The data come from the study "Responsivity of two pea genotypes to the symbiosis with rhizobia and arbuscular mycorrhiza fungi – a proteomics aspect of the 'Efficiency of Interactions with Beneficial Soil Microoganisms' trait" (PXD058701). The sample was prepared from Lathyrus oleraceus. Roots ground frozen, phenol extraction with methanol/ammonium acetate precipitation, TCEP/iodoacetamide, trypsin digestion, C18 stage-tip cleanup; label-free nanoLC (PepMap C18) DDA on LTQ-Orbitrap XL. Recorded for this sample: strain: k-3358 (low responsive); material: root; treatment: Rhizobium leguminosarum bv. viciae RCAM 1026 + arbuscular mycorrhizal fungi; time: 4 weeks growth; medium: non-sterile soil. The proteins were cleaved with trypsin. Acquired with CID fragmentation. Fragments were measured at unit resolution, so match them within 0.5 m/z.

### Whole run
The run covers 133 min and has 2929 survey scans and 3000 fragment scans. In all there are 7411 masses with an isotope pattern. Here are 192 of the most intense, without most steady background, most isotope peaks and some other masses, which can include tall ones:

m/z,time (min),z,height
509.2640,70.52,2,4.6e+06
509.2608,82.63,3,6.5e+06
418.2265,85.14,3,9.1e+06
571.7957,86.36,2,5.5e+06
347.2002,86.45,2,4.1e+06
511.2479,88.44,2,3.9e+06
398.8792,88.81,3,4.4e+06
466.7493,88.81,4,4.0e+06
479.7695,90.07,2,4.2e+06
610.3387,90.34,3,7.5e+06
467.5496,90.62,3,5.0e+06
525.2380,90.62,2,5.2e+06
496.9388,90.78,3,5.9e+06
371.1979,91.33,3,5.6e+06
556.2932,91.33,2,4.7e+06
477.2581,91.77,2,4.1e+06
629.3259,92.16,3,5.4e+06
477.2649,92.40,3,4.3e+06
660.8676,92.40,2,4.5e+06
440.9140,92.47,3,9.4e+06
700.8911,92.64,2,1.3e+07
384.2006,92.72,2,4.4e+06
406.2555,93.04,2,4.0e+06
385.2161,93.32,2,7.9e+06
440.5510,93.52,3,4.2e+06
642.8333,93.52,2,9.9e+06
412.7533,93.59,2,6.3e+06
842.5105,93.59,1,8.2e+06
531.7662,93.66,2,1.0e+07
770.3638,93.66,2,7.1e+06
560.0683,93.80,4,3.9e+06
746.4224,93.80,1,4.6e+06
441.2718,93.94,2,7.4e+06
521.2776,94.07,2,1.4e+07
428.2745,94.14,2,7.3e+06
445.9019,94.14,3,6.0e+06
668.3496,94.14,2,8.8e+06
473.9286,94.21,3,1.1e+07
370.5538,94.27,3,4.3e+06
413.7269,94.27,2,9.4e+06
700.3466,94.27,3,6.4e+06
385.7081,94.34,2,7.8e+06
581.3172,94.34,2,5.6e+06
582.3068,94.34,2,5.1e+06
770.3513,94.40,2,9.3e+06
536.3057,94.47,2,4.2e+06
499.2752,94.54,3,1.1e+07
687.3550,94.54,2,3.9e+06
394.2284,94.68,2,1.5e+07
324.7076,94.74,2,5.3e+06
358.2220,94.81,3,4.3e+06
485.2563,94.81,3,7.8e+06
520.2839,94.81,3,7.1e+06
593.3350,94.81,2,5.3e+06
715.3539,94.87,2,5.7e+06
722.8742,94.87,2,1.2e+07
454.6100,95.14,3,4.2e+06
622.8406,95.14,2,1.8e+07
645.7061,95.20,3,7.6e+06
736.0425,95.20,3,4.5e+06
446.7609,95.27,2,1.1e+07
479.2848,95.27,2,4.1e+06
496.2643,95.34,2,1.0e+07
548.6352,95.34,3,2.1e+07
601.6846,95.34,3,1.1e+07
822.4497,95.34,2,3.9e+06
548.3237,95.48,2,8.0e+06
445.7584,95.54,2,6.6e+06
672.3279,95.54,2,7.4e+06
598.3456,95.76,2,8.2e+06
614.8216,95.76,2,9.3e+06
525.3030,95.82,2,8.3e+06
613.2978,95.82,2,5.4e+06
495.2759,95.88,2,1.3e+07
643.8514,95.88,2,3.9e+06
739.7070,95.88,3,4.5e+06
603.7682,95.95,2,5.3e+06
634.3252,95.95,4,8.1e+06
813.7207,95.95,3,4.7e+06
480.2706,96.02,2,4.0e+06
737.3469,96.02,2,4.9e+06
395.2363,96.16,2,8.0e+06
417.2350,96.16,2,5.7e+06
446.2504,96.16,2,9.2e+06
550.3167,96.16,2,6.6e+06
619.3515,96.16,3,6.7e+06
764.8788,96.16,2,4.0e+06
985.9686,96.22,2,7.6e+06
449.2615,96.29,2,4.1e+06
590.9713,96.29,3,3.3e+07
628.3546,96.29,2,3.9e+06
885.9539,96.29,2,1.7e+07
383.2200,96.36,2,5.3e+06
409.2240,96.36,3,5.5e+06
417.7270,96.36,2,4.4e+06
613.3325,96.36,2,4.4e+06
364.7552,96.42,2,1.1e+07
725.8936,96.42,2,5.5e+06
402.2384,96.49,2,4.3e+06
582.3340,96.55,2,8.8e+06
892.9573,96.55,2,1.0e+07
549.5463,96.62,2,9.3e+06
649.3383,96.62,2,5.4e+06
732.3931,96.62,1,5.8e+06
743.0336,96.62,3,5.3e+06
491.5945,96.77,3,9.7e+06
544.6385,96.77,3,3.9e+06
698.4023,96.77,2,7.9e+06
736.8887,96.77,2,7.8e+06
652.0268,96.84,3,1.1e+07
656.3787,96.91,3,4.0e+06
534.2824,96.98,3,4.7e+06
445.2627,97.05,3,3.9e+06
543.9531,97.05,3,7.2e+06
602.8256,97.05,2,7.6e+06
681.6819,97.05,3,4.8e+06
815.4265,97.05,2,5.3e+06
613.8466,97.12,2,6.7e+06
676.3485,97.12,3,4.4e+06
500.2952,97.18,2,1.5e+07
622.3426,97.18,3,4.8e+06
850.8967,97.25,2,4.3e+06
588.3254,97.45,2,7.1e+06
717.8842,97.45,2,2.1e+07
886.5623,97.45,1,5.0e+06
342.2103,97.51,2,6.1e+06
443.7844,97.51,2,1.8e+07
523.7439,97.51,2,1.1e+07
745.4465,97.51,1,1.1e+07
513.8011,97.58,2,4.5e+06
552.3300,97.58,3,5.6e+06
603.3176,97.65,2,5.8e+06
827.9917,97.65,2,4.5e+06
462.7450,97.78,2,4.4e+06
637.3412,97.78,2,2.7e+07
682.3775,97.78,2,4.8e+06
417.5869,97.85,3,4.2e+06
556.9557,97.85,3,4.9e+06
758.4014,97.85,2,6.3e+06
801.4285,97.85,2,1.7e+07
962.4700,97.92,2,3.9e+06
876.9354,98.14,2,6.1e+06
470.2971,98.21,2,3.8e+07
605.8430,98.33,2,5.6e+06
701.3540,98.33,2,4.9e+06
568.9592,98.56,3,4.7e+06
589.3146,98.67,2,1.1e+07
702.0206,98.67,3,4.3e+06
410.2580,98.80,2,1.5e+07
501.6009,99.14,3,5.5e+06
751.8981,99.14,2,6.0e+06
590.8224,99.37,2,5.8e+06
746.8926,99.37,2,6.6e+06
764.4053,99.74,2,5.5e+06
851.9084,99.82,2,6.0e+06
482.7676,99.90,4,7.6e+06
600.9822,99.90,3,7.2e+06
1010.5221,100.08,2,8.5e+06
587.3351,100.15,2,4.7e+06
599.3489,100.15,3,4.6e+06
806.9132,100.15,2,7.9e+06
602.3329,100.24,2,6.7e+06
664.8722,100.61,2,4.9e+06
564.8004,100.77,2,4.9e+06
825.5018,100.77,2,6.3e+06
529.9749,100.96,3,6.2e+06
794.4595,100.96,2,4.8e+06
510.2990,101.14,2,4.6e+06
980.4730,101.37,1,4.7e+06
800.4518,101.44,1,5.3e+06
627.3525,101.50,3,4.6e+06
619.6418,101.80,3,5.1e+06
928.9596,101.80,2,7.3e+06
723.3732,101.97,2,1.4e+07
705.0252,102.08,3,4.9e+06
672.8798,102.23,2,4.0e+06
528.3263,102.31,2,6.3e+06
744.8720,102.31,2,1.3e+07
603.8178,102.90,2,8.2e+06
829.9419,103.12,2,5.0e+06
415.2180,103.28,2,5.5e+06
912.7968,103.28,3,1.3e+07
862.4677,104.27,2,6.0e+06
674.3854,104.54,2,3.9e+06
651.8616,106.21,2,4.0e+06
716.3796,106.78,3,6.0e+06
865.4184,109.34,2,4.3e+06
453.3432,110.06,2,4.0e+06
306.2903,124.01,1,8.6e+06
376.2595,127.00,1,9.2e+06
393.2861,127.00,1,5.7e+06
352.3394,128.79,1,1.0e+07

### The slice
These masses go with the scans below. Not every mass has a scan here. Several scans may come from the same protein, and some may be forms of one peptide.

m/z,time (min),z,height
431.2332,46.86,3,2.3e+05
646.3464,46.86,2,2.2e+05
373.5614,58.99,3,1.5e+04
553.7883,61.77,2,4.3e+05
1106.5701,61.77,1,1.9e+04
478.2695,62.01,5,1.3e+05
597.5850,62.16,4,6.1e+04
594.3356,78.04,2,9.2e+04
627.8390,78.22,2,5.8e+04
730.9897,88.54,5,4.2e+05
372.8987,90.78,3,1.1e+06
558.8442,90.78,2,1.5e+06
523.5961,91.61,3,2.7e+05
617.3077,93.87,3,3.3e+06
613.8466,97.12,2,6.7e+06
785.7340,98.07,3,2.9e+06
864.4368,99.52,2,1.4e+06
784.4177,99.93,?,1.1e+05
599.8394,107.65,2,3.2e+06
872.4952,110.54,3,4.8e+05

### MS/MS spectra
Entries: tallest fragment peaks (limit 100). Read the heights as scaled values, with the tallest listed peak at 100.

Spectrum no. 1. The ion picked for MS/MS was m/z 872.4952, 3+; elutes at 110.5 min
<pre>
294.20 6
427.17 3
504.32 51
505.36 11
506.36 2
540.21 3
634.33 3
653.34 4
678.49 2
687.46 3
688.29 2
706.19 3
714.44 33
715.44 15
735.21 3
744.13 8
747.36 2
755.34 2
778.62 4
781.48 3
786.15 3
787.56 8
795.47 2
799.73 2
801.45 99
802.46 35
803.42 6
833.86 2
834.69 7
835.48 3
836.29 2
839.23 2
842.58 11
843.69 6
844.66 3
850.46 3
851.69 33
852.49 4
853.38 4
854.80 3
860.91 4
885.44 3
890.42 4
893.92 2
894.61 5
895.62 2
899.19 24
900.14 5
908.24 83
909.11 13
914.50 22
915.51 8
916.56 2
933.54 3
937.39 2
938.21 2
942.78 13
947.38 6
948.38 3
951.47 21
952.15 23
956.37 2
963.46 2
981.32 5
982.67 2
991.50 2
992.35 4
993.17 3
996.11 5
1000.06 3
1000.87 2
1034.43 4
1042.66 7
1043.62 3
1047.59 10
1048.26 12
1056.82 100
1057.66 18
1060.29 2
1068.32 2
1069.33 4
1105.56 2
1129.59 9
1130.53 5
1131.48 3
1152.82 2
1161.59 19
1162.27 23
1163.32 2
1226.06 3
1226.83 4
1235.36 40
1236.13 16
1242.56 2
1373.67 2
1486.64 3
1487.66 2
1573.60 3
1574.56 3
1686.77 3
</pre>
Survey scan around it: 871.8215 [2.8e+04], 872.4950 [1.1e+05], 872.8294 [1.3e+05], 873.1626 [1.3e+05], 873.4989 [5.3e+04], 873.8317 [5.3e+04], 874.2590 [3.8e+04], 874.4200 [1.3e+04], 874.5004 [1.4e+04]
Call: SLYDGGIKLPTDILSQISPIPLFK
How sure: 99%
From: Lipoxygenase (loxN3, B7Z177)
Identified fragments:
mz,ion
294.20,y2
504.32,y4
505.36,y4 13C
687.46,b13++
714.44,y6
715.44,y6 13C
787.56,b15++
801.45,y7
802.46,y7 13C
842.58,b16-H2O++
851.69,b16++
899.19,b17-H2O++
908.24,b17++
914.50,y8
915.51,y8 13C
942.78,b18-H2O++ or b18-NH3++
951.47,b18++
1000.06,b19++
1042.66,y9
1043.62,y9 13C
1047.59,b20-H2O++
1048.26,b20-NH3++
1056.82,b20++
1069.33,y20++
1129.59,y10
1130.53,y10 13C
1161.59,b22++
1235.36,b23++
1242.56,b12-H2O
1373.67,b13

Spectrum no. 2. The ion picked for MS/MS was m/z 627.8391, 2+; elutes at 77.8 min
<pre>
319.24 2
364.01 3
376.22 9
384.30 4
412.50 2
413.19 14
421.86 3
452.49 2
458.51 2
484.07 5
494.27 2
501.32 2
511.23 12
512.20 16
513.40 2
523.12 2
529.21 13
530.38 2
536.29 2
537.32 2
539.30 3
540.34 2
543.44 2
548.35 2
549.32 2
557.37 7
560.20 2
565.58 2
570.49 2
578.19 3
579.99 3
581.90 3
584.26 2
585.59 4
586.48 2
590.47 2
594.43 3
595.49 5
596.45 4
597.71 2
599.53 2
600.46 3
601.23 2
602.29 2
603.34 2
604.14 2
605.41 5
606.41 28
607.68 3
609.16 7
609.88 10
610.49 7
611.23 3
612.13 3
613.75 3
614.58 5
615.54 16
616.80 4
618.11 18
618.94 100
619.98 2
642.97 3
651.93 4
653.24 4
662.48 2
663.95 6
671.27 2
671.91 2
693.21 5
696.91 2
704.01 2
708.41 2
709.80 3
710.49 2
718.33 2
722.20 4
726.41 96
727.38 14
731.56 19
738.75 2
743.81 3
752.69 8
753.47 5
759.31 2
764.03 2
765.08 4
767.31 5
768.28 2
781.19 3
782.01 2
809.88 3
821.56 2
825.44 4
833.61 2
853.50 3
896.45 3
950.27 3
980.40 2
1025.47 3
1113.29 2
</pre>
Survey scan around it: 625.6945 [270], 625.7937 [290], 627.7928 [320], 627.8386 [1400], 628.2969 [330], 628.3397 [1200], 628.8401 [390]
Call: QTEAVPPVQSAK
How sure: 90%
From: Elongation factor 1-gamma (KIW84_040009, A0A9D4X517)
Identified fragments:
mz,ion
413.19,b4-NH3
511.23,b5-H2O
512.20,b5-NH3
529.21,b5
530.38,b5 13C
618.94,precursor-H2O++
708.41,y7-H2O
726.41,y7
727.38,y7 13C
825.44,y8
896.45,y9
1025.47,y10

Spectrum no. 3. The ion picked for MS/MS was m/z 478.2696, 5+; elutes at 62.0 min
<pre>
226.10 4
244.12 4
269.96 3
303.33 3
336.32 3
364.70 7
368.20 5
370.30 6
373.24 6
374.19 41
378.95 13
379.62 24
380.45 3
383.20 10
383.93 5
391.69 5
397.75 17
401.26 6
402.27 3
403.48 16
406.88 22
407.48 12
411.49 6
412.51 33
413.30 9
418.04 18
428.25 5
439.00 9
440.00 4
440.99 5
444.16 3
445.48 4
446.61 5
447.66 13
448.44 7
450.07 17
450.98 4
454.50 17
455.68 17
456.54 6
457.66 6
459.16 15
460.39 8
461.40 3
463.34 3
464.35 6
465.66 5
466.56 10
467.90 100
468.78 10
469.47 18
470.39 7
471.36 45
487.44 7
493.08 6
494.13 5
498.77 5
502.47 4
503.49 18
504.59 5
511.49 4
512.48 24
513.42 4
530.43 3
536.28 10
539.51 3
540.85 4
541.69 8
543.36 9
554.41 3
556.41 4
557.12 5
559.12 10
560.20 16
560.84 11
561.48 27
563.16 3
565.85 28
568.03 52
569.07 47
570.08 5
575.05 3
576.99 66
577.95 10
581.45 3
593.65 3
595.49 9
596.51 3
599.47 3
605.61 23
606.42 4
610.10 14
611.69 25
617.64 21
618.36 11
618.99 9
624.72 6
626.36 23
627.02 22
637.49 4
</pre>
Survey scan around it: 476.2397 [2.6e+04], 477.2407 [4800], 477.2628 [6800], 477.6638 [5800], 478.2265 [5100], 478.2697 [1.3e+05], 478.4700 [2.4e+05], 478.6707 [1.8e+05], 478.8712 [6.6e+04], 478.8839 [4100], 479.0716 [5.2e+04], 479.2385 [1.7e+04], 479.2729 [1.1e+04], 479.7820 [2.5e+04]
Call: KVAEKPKEPEVEEEAPKPKPK
How sure: 95%
From: Elongation factor 1-gamma (KIW84_040009, A0A9D4X517)
Identified fragments:
mz,ion
244.12,y2
428.25,b4
469.47,y4
470.39,y4 13C
556.41,b5
576.99,y10++
618.36,b11++
626.36,y11++

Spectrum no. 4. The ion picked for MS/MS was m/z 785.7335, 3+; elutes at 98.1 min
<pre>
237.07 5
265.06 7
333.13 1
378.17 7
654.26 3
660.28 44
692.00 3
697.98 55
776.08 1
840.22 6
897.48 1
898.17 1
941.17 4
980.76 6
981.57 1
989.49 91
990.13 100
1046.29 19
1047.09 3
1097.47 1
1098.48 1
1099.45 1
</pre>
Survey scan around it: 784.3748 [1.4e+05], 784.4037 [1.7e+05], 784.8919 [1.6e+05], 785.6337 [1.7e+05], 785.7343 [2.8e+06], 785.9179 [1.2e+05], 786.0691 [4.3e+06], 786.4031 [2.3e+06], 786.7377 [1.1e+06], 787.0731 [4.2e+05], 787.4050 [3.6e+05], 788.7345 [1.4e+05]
Call: TYLPSDTPAPLAYYRQEELK
How sure: 90%
From: Lipoxygenase (loxN3, B7Z177)
Identified fragments:
mz,ion
237.07,a2
265.06,b2
378.17,b3
660.28,y17+++
697.98,y18+++
840.22,y14++
941.17,y16++
980.76,y17-H2O++
989.49,y17++
1046.29,y18++

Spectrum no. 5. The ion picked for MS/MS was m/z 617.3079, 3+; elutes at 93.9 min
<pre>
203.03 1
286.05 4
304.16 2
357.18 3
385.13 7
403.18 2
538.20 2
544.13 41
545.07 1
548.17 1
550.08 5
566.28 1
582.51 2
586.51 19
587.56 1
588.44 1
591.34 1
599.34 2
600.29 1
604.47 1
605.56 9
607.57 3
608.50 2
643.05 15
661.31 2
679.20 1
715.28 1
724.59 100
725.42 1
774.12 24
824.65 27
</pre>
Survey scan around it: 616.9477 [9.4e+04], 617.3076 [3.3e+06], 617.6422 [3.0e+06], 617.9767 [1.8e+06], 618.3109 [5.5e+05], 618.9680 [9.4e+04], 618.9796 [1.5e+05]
Call: SDTVYLPRDESFGHVK
How sure: 99%
From: Lipoxygenase (loxN3, B7Z177)
Identified fragments:
mz,ion
286.05,b3-H2O
385.13,b4-H2O
544.13,y14-H2O+++
550.08,y14+++
586.51,y10++
643.05,y11++
724.59,y12++
774.12,y13++
824.65,y14++

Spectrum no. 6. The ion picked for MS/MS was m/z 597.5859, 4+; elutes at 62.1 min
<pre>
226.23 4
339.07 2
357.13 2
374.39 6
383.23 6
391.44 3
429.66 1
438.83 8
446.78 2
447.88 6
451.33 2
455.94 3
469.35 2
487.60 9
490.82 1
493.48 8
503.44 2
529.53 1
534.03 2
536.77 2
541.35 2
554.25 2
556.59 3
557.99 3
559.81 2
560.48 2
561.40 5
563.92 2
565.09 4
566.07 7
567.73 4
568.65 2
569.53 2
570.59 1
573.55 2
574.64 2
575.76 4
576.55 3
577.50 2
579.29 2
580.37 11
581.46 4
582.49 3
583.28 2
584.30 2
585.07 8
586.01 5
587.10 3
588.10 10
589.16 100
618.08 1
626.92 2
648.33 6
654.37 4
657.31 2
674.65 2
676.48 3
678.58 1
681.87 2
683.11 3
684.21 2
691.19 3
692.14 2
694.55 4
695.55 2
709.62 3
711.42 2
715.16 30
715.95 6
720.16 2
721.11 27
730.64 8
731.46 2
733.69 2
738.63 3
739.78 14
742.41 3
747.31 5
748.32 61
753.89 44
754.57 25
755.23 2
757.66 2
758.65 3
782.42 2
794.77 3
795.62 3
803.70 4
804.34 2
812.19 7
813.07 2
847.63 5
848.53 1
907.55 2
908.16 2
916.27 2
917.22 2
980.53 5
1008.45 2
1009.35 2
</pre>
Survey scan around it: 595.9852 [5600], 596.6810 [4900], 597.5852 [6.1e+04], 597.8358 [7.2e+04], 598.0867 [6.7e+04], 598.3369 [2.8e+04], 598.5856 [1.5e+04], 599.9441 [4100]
Call: KVAEKPKEPEVEEEAPKPKPK
How sure: 99%
From: Elongation factor 1-gamma (KIW84_040009, A0A9D4X517)
Identified fragments:
mz,ion
469.35,y4
487.60,y13-H2O+++ or y13-NH3+++
580.37,y5-NH3
581.46,y5-NH3 13C
694.55,y6
695.55,y6 13C
721.11,y19+++
730.64,y13-H2O++
739.78,y13++
753.89,y20+++

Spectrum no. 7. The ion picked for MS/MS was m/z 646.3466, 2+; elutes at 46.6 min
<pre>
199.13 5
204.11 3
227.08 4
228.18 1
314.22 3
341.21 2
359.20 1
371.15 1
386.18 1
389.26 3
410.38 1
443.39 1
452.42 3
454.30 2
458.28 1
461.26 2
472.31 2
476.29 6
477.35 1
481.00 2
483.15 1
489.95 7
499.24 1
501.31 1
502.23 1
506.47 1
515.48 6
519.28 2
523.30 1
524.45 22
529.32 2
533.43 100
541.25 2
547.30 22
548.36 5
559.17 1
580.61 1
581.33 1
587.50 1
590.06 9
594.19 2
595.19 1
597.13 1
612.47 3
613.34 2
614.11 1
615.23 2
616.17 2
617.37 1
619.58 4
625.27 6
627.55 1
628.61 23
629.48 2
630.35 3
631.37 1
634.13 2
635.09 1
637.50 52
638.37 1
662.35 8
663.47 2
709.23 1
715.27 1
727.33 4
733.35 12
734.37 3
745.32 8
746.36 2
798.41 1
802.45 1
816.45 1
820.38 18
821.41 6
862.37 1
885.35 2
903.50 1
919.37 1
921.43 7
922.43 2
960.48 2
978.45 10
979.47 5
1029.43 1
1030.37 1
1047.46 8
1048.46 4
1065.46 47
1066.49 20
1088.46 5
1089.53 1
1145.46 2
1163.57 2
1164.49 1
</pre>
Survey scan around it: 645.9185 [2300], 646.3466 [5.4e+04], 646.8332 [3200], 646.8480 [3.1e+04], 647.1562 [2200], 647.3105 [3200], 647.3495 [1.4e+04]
Call: LISGTSADASGKGK
How sure: 99%
From: Lipoxygenase (loxN3, B7Z177)
Identified fragments:
mz,ion
199.13,a2
204.11,y2
227.08,b2
389.26,y4
454.30,b5-H2O
476.29,y5
477.35,y5 13C
524.45,y12-H2O++
529.32,y6-H2O
533.43,y12++
541.25,b6-H2O
547.30,y6
548.36,y6 13C
590.06,y13++
630.35,b7
631.37,b7 13C
637.50,precursor-H2O++
662.35,y7
663.47,y7 13C
727.33,b8-H2O
733.35,y8
734.37,y8 13C
745.32,b8
746.36,b8 13C
820.38,y9
821.41,y9 13C
921.43,y10
922.43,y10 13C
978.45,y11
979.47,y11 13C
1047.46,y12-H2O
1065.46,y12
1066.49,y12 13C
1088.46,b12
1089.53,b12 13C
1145.46,b13

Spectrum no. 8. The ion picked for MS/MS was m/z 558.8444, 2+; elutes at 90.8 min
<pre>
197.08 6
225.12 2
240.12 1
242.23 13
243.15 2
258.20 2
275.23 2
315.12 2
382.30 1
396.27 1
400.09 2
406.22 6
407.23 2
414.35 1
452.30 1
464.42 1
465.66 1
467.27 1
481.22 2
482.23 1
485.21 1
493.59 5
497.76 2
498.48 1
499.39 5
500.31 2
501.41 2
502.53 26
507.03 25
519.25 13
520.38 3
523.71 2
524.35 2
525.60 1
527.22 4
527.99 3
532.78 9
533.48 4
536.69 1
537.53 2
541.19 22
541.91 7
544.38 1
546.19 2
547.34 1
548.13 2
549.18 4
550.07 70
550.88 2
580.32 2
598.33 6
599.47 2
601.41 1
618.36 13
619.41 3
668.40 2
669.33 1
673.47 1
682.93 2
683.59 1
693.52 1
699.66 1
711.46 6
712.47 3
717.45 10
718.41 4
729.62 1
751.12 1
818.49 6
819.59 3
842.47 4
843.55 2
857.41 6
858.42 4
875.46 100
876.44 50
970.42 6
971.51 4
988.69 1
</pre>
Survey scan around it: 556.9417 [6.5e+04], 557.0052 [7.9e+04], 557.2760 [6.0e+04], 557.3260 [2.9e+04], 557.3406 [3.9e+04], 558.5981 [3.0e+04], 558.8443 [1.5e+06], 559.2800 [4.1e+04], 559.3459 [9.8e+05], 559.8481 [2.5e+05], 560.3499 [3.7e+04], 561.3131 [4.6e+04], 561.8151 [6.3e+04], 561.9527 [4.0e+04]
Call: LKGTVVLMQK
How sure: 99%
From: Lipoxygenase (loxN3, B7Z177)
Identified fragments:
mz,ion
242.23,b2
406.22,y3
407.23,y3 13C
481.22,b5-H2O
499.39,b5
500.31,b5 13C
502.53,y9++
519.25,y4
520.38,y4 13C
550.07,precursor-H2O++
598.33,b6
599.47,b6 13C
618.36,y5
619.41,y5 13C
711.46,b7
712.47,b7 13C
717.45,y6
718.41,y6 13C
818.49,y7
819.59,y7 13C
842.47,b8
843.55,b8 13C
857.41,y8-H2O
875.46,y8
876.44,y8 13C
970.42,b9
971.51,b9 13C

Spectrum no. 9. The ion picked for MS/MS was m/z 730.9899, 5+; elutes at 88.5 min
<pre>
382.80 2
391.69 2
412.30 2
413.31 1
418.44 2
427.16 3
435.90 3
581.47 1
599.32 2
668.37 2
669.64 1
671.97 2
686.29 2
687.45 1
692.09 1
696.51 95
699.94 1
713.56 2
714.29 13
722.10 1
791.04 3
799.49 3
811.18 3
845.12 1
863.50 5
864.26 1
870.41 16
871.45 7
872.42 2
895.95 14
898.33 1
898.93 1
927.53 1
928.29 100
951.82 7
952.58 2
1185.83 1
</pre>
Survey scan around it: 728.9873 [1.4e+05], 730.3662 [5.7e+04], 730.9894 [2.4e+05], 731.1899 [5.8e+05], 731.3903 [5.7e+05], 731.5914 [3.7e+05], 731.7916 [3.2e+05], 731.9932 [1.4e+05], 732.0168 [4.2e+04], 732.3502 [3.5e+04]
Call: no reliable match

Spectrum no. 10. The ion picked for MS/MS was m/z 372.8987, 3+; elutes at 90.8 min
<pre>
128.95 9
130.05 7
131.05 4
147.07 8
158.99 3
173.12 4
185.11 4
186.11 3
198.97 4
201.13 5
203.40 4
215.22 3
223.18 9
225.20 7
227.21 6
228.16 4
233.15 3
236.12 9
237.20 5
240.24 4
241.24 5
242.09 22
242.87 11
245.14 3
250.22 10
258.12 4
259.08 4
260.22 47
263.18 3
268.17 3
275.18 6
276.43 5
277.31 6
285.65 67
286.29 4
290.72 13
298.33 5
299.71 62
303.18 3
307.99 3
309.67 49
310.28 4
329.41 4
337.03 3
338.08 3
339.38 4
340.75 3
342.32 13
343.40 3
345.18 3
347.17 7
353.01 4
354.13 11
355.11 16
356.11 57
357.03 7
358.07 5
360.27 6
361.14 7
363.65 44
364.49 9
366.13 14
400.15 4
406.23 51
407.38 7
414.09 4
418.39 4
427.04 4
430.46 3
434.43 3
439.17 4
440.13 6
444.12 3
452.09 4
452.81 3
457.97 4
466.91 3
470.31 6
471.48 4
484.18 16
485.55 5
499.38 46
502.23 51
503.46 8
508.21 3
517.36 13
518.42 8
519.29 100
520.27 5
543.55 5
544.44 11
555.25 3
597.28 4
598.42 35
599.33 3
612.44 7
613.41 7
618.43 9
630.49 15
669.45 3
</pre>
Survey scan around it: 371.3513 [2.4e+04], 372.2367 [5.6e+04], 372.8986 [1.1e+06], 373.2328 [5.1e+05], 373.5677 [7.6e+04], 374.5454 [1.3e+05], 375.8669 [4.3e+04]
The same neutral mass as scan 8, in a different charge state and at about the same time. Recurring here: scan 8's b5, b6, y3, y4, y5 and y9++.
Call: LKGTVVLMQK
How sure: 99%
From: Lipoxygenase (loxN3, B7Z177)
Identified fragments:
mz,ion
147.07,y1
250.22,b5++
260.22,y4++
275.18,y2
290.72,b6-H2O++
299.71,b6++
309.67,y5++
356.11,b7++
406.23,y3
407.38,y3 13C
499.38,b5
502.23,y9++
519.29,y4
520.27,y4 13C
598.42,b6
599.33,b6 13C
618.43,y5

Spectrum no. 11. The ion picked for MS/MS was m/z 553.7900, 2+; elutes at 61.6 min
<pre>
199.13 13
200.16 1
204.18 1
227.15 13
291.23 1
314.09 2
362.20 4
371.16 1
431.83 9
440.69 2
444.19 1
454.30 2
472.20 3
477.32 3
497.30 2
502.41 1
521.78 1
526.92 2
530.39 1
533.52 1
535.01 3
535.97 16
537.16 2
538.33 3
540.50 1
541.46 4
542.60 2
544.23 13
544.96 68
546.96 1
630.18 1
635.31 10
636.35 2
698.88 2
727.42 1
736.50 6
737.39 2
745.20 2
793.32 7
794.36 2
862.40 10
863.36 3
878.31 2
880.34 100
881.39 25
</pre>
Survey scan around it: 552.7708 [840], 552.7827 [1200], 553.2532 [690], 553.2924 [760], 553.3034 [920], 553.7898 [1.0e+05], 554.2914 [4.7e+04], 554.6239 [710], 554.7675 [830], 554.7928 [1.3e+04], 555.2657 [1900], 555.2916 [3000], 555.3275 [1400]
Compared with scan 7, the neutral mass is about 185.11 Da lighter. Recurring here: scan 7's b2. Shifted by that mass: that scan's y6 to 362.20 (y4 here), y7 to 477.32 (y5 here), y9 to 635.31 (y7 here), y11 to 793.32 (y9 here), y12 to 880.34 (y10 here).
Call: LISGTSADASGK
How sure: 99%
From: Lipoxygenase (loxN3, B7Z177)
Identified fragments:
mz,ion
199.13,a2
227.15,b2
362.20,y4
431.83,y10-H2O++
440.69,y10++
472.20,b5
477.32,y5
544.96,precursor-H2O++
635.31,y7
636.35,y7 13C
793.32,y9
794.36,y9 13C
862.40,y10-H2O
880.34,y10
881.39,y10 13C

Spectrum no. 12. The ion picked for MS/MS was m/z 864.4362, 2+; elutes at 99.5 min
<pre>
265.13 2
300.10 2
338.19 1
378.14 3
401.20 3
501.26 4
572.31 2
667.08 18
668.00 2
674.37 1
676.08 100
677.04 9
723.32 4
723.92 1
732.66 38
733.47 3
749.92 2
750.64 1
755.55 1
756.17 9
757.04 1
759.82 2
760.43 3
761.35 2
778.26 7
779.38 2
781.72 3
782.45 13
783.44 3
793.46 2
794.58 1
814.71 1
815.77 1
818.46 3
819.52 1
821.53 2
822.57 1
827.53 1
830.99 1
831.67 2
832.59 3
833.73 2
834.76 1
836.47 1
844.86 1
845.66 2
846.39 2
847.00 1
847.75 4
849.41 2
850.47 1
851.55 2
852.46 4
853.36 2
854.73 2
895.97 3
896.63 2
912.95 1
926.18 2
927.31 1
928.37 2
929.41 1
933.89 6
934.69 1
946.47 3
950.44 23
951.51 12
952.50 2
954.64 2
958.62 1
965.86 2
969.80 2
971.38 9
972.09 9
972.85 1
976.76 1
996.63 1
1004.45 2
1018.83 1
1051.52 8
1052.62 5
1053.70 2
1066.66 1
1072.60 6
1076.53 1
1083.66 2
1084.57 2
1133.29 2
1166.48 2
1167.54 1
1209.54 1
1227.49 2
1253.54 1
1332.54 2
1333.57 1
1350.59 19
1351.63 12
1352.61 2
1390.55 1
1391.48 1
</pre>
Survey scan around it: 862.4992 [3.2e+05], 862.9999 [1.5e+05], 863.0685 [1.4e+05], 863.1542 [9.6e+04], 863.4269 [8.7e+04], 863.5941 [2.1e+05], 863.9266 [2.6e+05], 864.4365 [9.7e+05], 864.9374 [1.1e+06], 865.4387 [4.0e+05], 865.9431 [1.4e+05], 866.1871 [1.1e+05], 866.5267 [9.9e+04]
Relative to scan 4, this peptide measures about 627.32 Da lighter. The peaks in common include scan 4's b3. Shifted by that mass, divided by the ion's charge: that scan's y17++ to 676.08 (y12++ here), y18++ to 732.66 (y13++ here).
Call: TYLPSDTPAPLAYYR
How sure: 99%
From: Lipoxygenase (loxN3, B7Z177)
Identified fragments:
mz,ion
378.14,b3
501.26,y3
667.08,y12-H2O++ or y5-H2O
676.08,y12++
732.66,y13++
760.43,b7-H2O
761.35,b7-H2O 13C
778.26,b7
779.38,b7 13C
782.45,y6
783.44,y6 13C
946.47,b9
950.44,y8
951.51,y8 13C
1051.52,y9
1052.62,y9 13C
1166.48,y10
1167.54,y10 13C
1350.59,y12
1351.63,y12 13C

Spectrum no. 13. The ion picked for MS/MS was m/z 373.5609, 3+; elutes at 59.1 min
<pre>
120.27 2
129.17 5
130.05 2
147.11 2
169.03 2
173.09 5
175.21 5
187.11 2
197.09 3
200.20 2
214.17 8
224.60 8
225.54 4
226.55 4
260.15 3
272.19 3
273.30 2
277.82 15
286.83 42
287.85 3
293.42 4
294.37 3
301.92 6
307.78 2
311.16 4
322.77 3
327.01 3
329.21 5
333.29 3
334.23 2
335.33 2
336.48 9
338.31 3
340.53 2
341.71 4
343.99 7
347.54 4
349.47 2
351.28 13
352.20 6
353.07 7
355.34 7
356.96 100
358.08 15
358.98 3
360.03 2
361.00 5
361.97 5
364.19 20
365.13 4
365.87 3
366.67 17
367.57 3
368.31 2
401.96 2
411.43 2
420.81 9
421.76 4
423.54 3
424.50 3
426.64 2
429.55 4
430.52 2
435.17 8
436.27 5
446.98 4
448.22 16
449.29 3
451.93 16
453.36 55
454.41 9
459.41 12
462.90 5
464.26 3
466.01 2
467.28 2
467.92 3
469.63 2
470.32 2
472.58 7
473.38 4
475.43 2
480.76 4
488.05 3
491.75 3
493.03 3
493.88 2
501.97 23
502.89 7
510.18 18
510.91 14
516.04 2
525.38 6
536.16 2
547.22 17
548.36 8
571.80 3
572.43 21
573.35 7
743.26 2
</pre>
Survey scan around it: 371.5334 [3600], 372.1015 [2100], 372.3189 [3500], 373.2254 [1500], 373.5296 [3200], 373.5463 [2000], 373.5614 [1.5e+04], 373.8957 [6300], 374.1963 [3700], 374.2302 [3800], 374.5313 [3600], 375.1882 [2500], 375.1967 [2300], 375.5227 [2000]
Call: not identified

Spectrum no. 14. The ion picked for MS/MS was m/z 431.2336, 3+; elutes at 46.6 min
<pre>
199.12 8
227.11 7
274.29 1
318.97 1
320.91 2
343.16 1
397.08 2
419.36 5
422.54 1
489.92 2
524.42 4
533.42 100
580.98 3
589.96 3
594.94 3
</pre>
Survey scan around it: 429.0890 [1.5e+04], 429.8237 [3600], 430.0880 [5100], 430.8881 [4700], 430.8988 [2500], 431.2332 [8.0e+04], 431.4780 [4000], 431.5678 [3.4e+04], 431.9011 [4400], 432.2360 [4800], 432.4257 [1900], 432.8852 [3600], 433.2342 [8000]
Same neutral mass as scan 7, in a different charge state and at about the same time. The peaks in common include scan 7's b2, y12++ and y13++.
Call: LISGTSADASGKGK
How sure: 90%
From: Lipoxygenase (loxN3, B7Z177)
Identified fragments:
mz,ion
199.12,a2
227.11,b2
489.92,y11++
524.42,y12-H2O++
533.42,y12++
580.98,y13-H2O++
589.96,y13++

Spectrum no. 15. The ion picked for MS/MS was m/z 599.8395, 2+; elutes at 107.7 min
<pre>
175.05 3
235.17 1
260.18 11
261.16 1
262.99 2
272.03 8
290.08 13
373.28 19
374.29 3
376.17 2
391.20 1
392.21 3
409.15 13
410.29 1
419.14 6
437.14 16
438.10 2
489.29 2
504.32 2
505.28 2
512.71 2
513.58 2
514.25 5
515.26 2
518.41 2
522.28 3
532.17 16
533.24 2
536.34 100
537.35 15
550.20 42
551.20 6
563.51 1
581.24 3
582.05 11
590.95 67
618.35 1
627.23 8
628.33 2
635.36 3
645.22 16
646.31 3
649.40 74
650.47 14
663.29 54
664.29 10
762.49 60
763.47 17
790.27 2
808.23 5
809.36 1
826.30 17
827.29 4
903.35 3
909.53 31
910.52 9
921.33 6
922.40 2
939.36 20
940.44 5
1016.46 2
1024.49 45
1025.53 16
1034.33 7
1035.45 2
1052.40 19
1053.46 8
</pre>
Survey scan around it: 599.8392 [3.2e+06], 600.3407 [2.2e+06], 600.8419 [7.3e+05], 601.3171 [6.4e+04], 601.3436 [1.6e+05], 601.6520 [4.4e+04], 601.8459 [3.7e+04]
Call: SSDFLIYILK
How sure: 99%
From: Lipoxygenase (loxN3, B7Z177)
Identified fragments:
mz,ion
175.05,b2
260.18,y2
272.03,b3-H2O
290.08,b3
373.28,y3
374.29,y3 13C
409.15,a4
419.14,b4-H2O
437.14,b4
438.10,b4 13C
522.28,a5
532.17,b5-H2O
533.24,b5-H2O 13C
536.34,y4
537.35,y4 13C
550.20,b5
551.20,b5 13C
590.95,precursor-H2O++
635.36,a6
645.22,b6-H2O
649.40,y5
650.47,y5 13C
663.29,b6
664.29,b6 13C
762.49,y6
763.47,y6 13C
826.30,b7
827.29,b7 13C
909.53,y7
910.52,y7 13C
939.36,b8
940.44,b8 13C
1024.49,y8
1025.53,y8 13C
1052.40,b9
1053.46,b9 13C

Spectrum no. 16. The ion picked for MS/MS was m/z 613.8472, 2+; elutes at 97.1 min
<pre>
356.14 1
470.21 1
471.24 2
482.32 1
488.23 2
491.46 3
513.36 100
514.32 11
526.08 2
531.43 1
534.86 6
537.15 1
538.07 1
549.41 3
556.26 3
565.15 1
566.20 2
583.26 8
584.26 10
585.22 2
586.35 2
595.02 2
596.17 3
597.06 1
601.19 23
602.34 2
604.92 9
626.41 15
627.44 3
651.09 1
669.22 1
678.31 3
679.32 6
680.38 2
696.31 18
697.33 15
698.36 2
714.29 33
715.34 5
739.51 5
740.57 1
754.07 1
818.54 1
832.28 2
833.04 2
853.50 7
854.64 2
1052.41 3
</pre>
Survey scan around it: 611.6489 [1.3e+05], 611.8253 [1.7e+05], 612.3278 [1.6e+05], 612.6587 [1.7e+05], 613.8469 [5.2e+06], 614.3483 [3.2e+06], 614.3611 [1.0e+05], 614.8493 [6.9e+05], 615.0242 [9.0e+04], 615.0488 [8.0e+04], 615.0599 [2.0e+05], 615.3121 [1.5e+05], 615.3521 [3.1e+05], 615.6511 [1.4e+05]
Call: SASQNLIPQLR
How sure: 50%
Other contenders: SASQNIIPQLR (confidence 50%)
Mass alone cannot separate the I and L versions.
From: Lipoxygenase (loxN3, B7Z177)
Identified fragments for the leading candidate:
mz,ion
491.46,y8++
513.36,y4
514.32,y4 13C
534.86,y9++
583.26,b6-H2O
584.26,b6-NH3
585.22,b6-NH3 13C
601.19,b6
602.34,b6 13C
604.92,precursor-H2O++
626.41,y5
627.44,y5 13C
696.31,b7-H2O
714.29,b7
715.34,b7 13C
739.51,y6
740.57,y6 13C
853.50,y7
854.64,y7 13C
1052.41,b10

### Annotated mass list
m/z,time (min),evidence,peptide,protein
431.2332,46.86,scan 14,LISGTSADASGKGK,loxN3
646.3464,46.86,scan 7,LISGTSADASGKGK,loxN3
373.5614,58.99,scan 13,unknown,-
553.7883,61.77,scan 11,LISGTSADASGK,loxN3
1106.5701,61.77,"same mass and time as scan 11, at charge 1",LISGTSADASGK,loxN3
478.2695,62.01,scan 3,KVAEKPKEPEVEEEAPKPKPK,Elongation factor 1-gamma (A0A9D4X517)
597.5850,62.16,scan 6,KVAEKPKEPEVEEEAPKPKPK,Elongation factor 1-gamma (A0A9D4X517)
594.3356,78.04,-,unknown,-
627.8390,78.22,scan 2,QTEAVPPVQSAK,Elongation factor 1-gamma (A0A9D4X517)
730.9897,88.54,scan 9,unknown,-
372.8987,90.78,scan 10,LKGTVVLMQK,loxN3
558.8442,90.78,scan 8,LKGTVVLMQK,loxN3
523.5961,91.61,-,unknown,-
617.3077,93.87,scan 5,SDTVYLPRDESFGHVK,loxN3
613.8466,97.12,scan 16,SASQNLIPQLR (I or L uncertain),loxN3
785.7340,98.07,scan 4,TYLPSDTPAPLAYYRQEELK,loxN3
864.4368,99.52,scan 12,TYLPSDTPAPLAYYR,loxN3
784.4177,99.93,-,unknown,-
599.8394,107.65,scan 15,SSDFLIYILK,loxN3
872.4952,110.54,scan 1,SLYDGGIKLPTDILSQISPIPLFK,loxN3

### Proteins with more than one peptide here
- Scans 1, 4, 5, 7, 8, 10, 11, 12, 14, 15 and 16: 9 peptides of Lipoxygenase (loxN3, B7Z177). These scans cover residues 12-21, 69-82, 174-193, 261-297 and 317-340 of its 866 residues.
- Scans 2, 3 and 6: 2 peptides of Elongation factor 1-gamma (KIW84_040009, A0A9D4X517). These scans cover residues 208-219 and 234-254 of its 413 residues.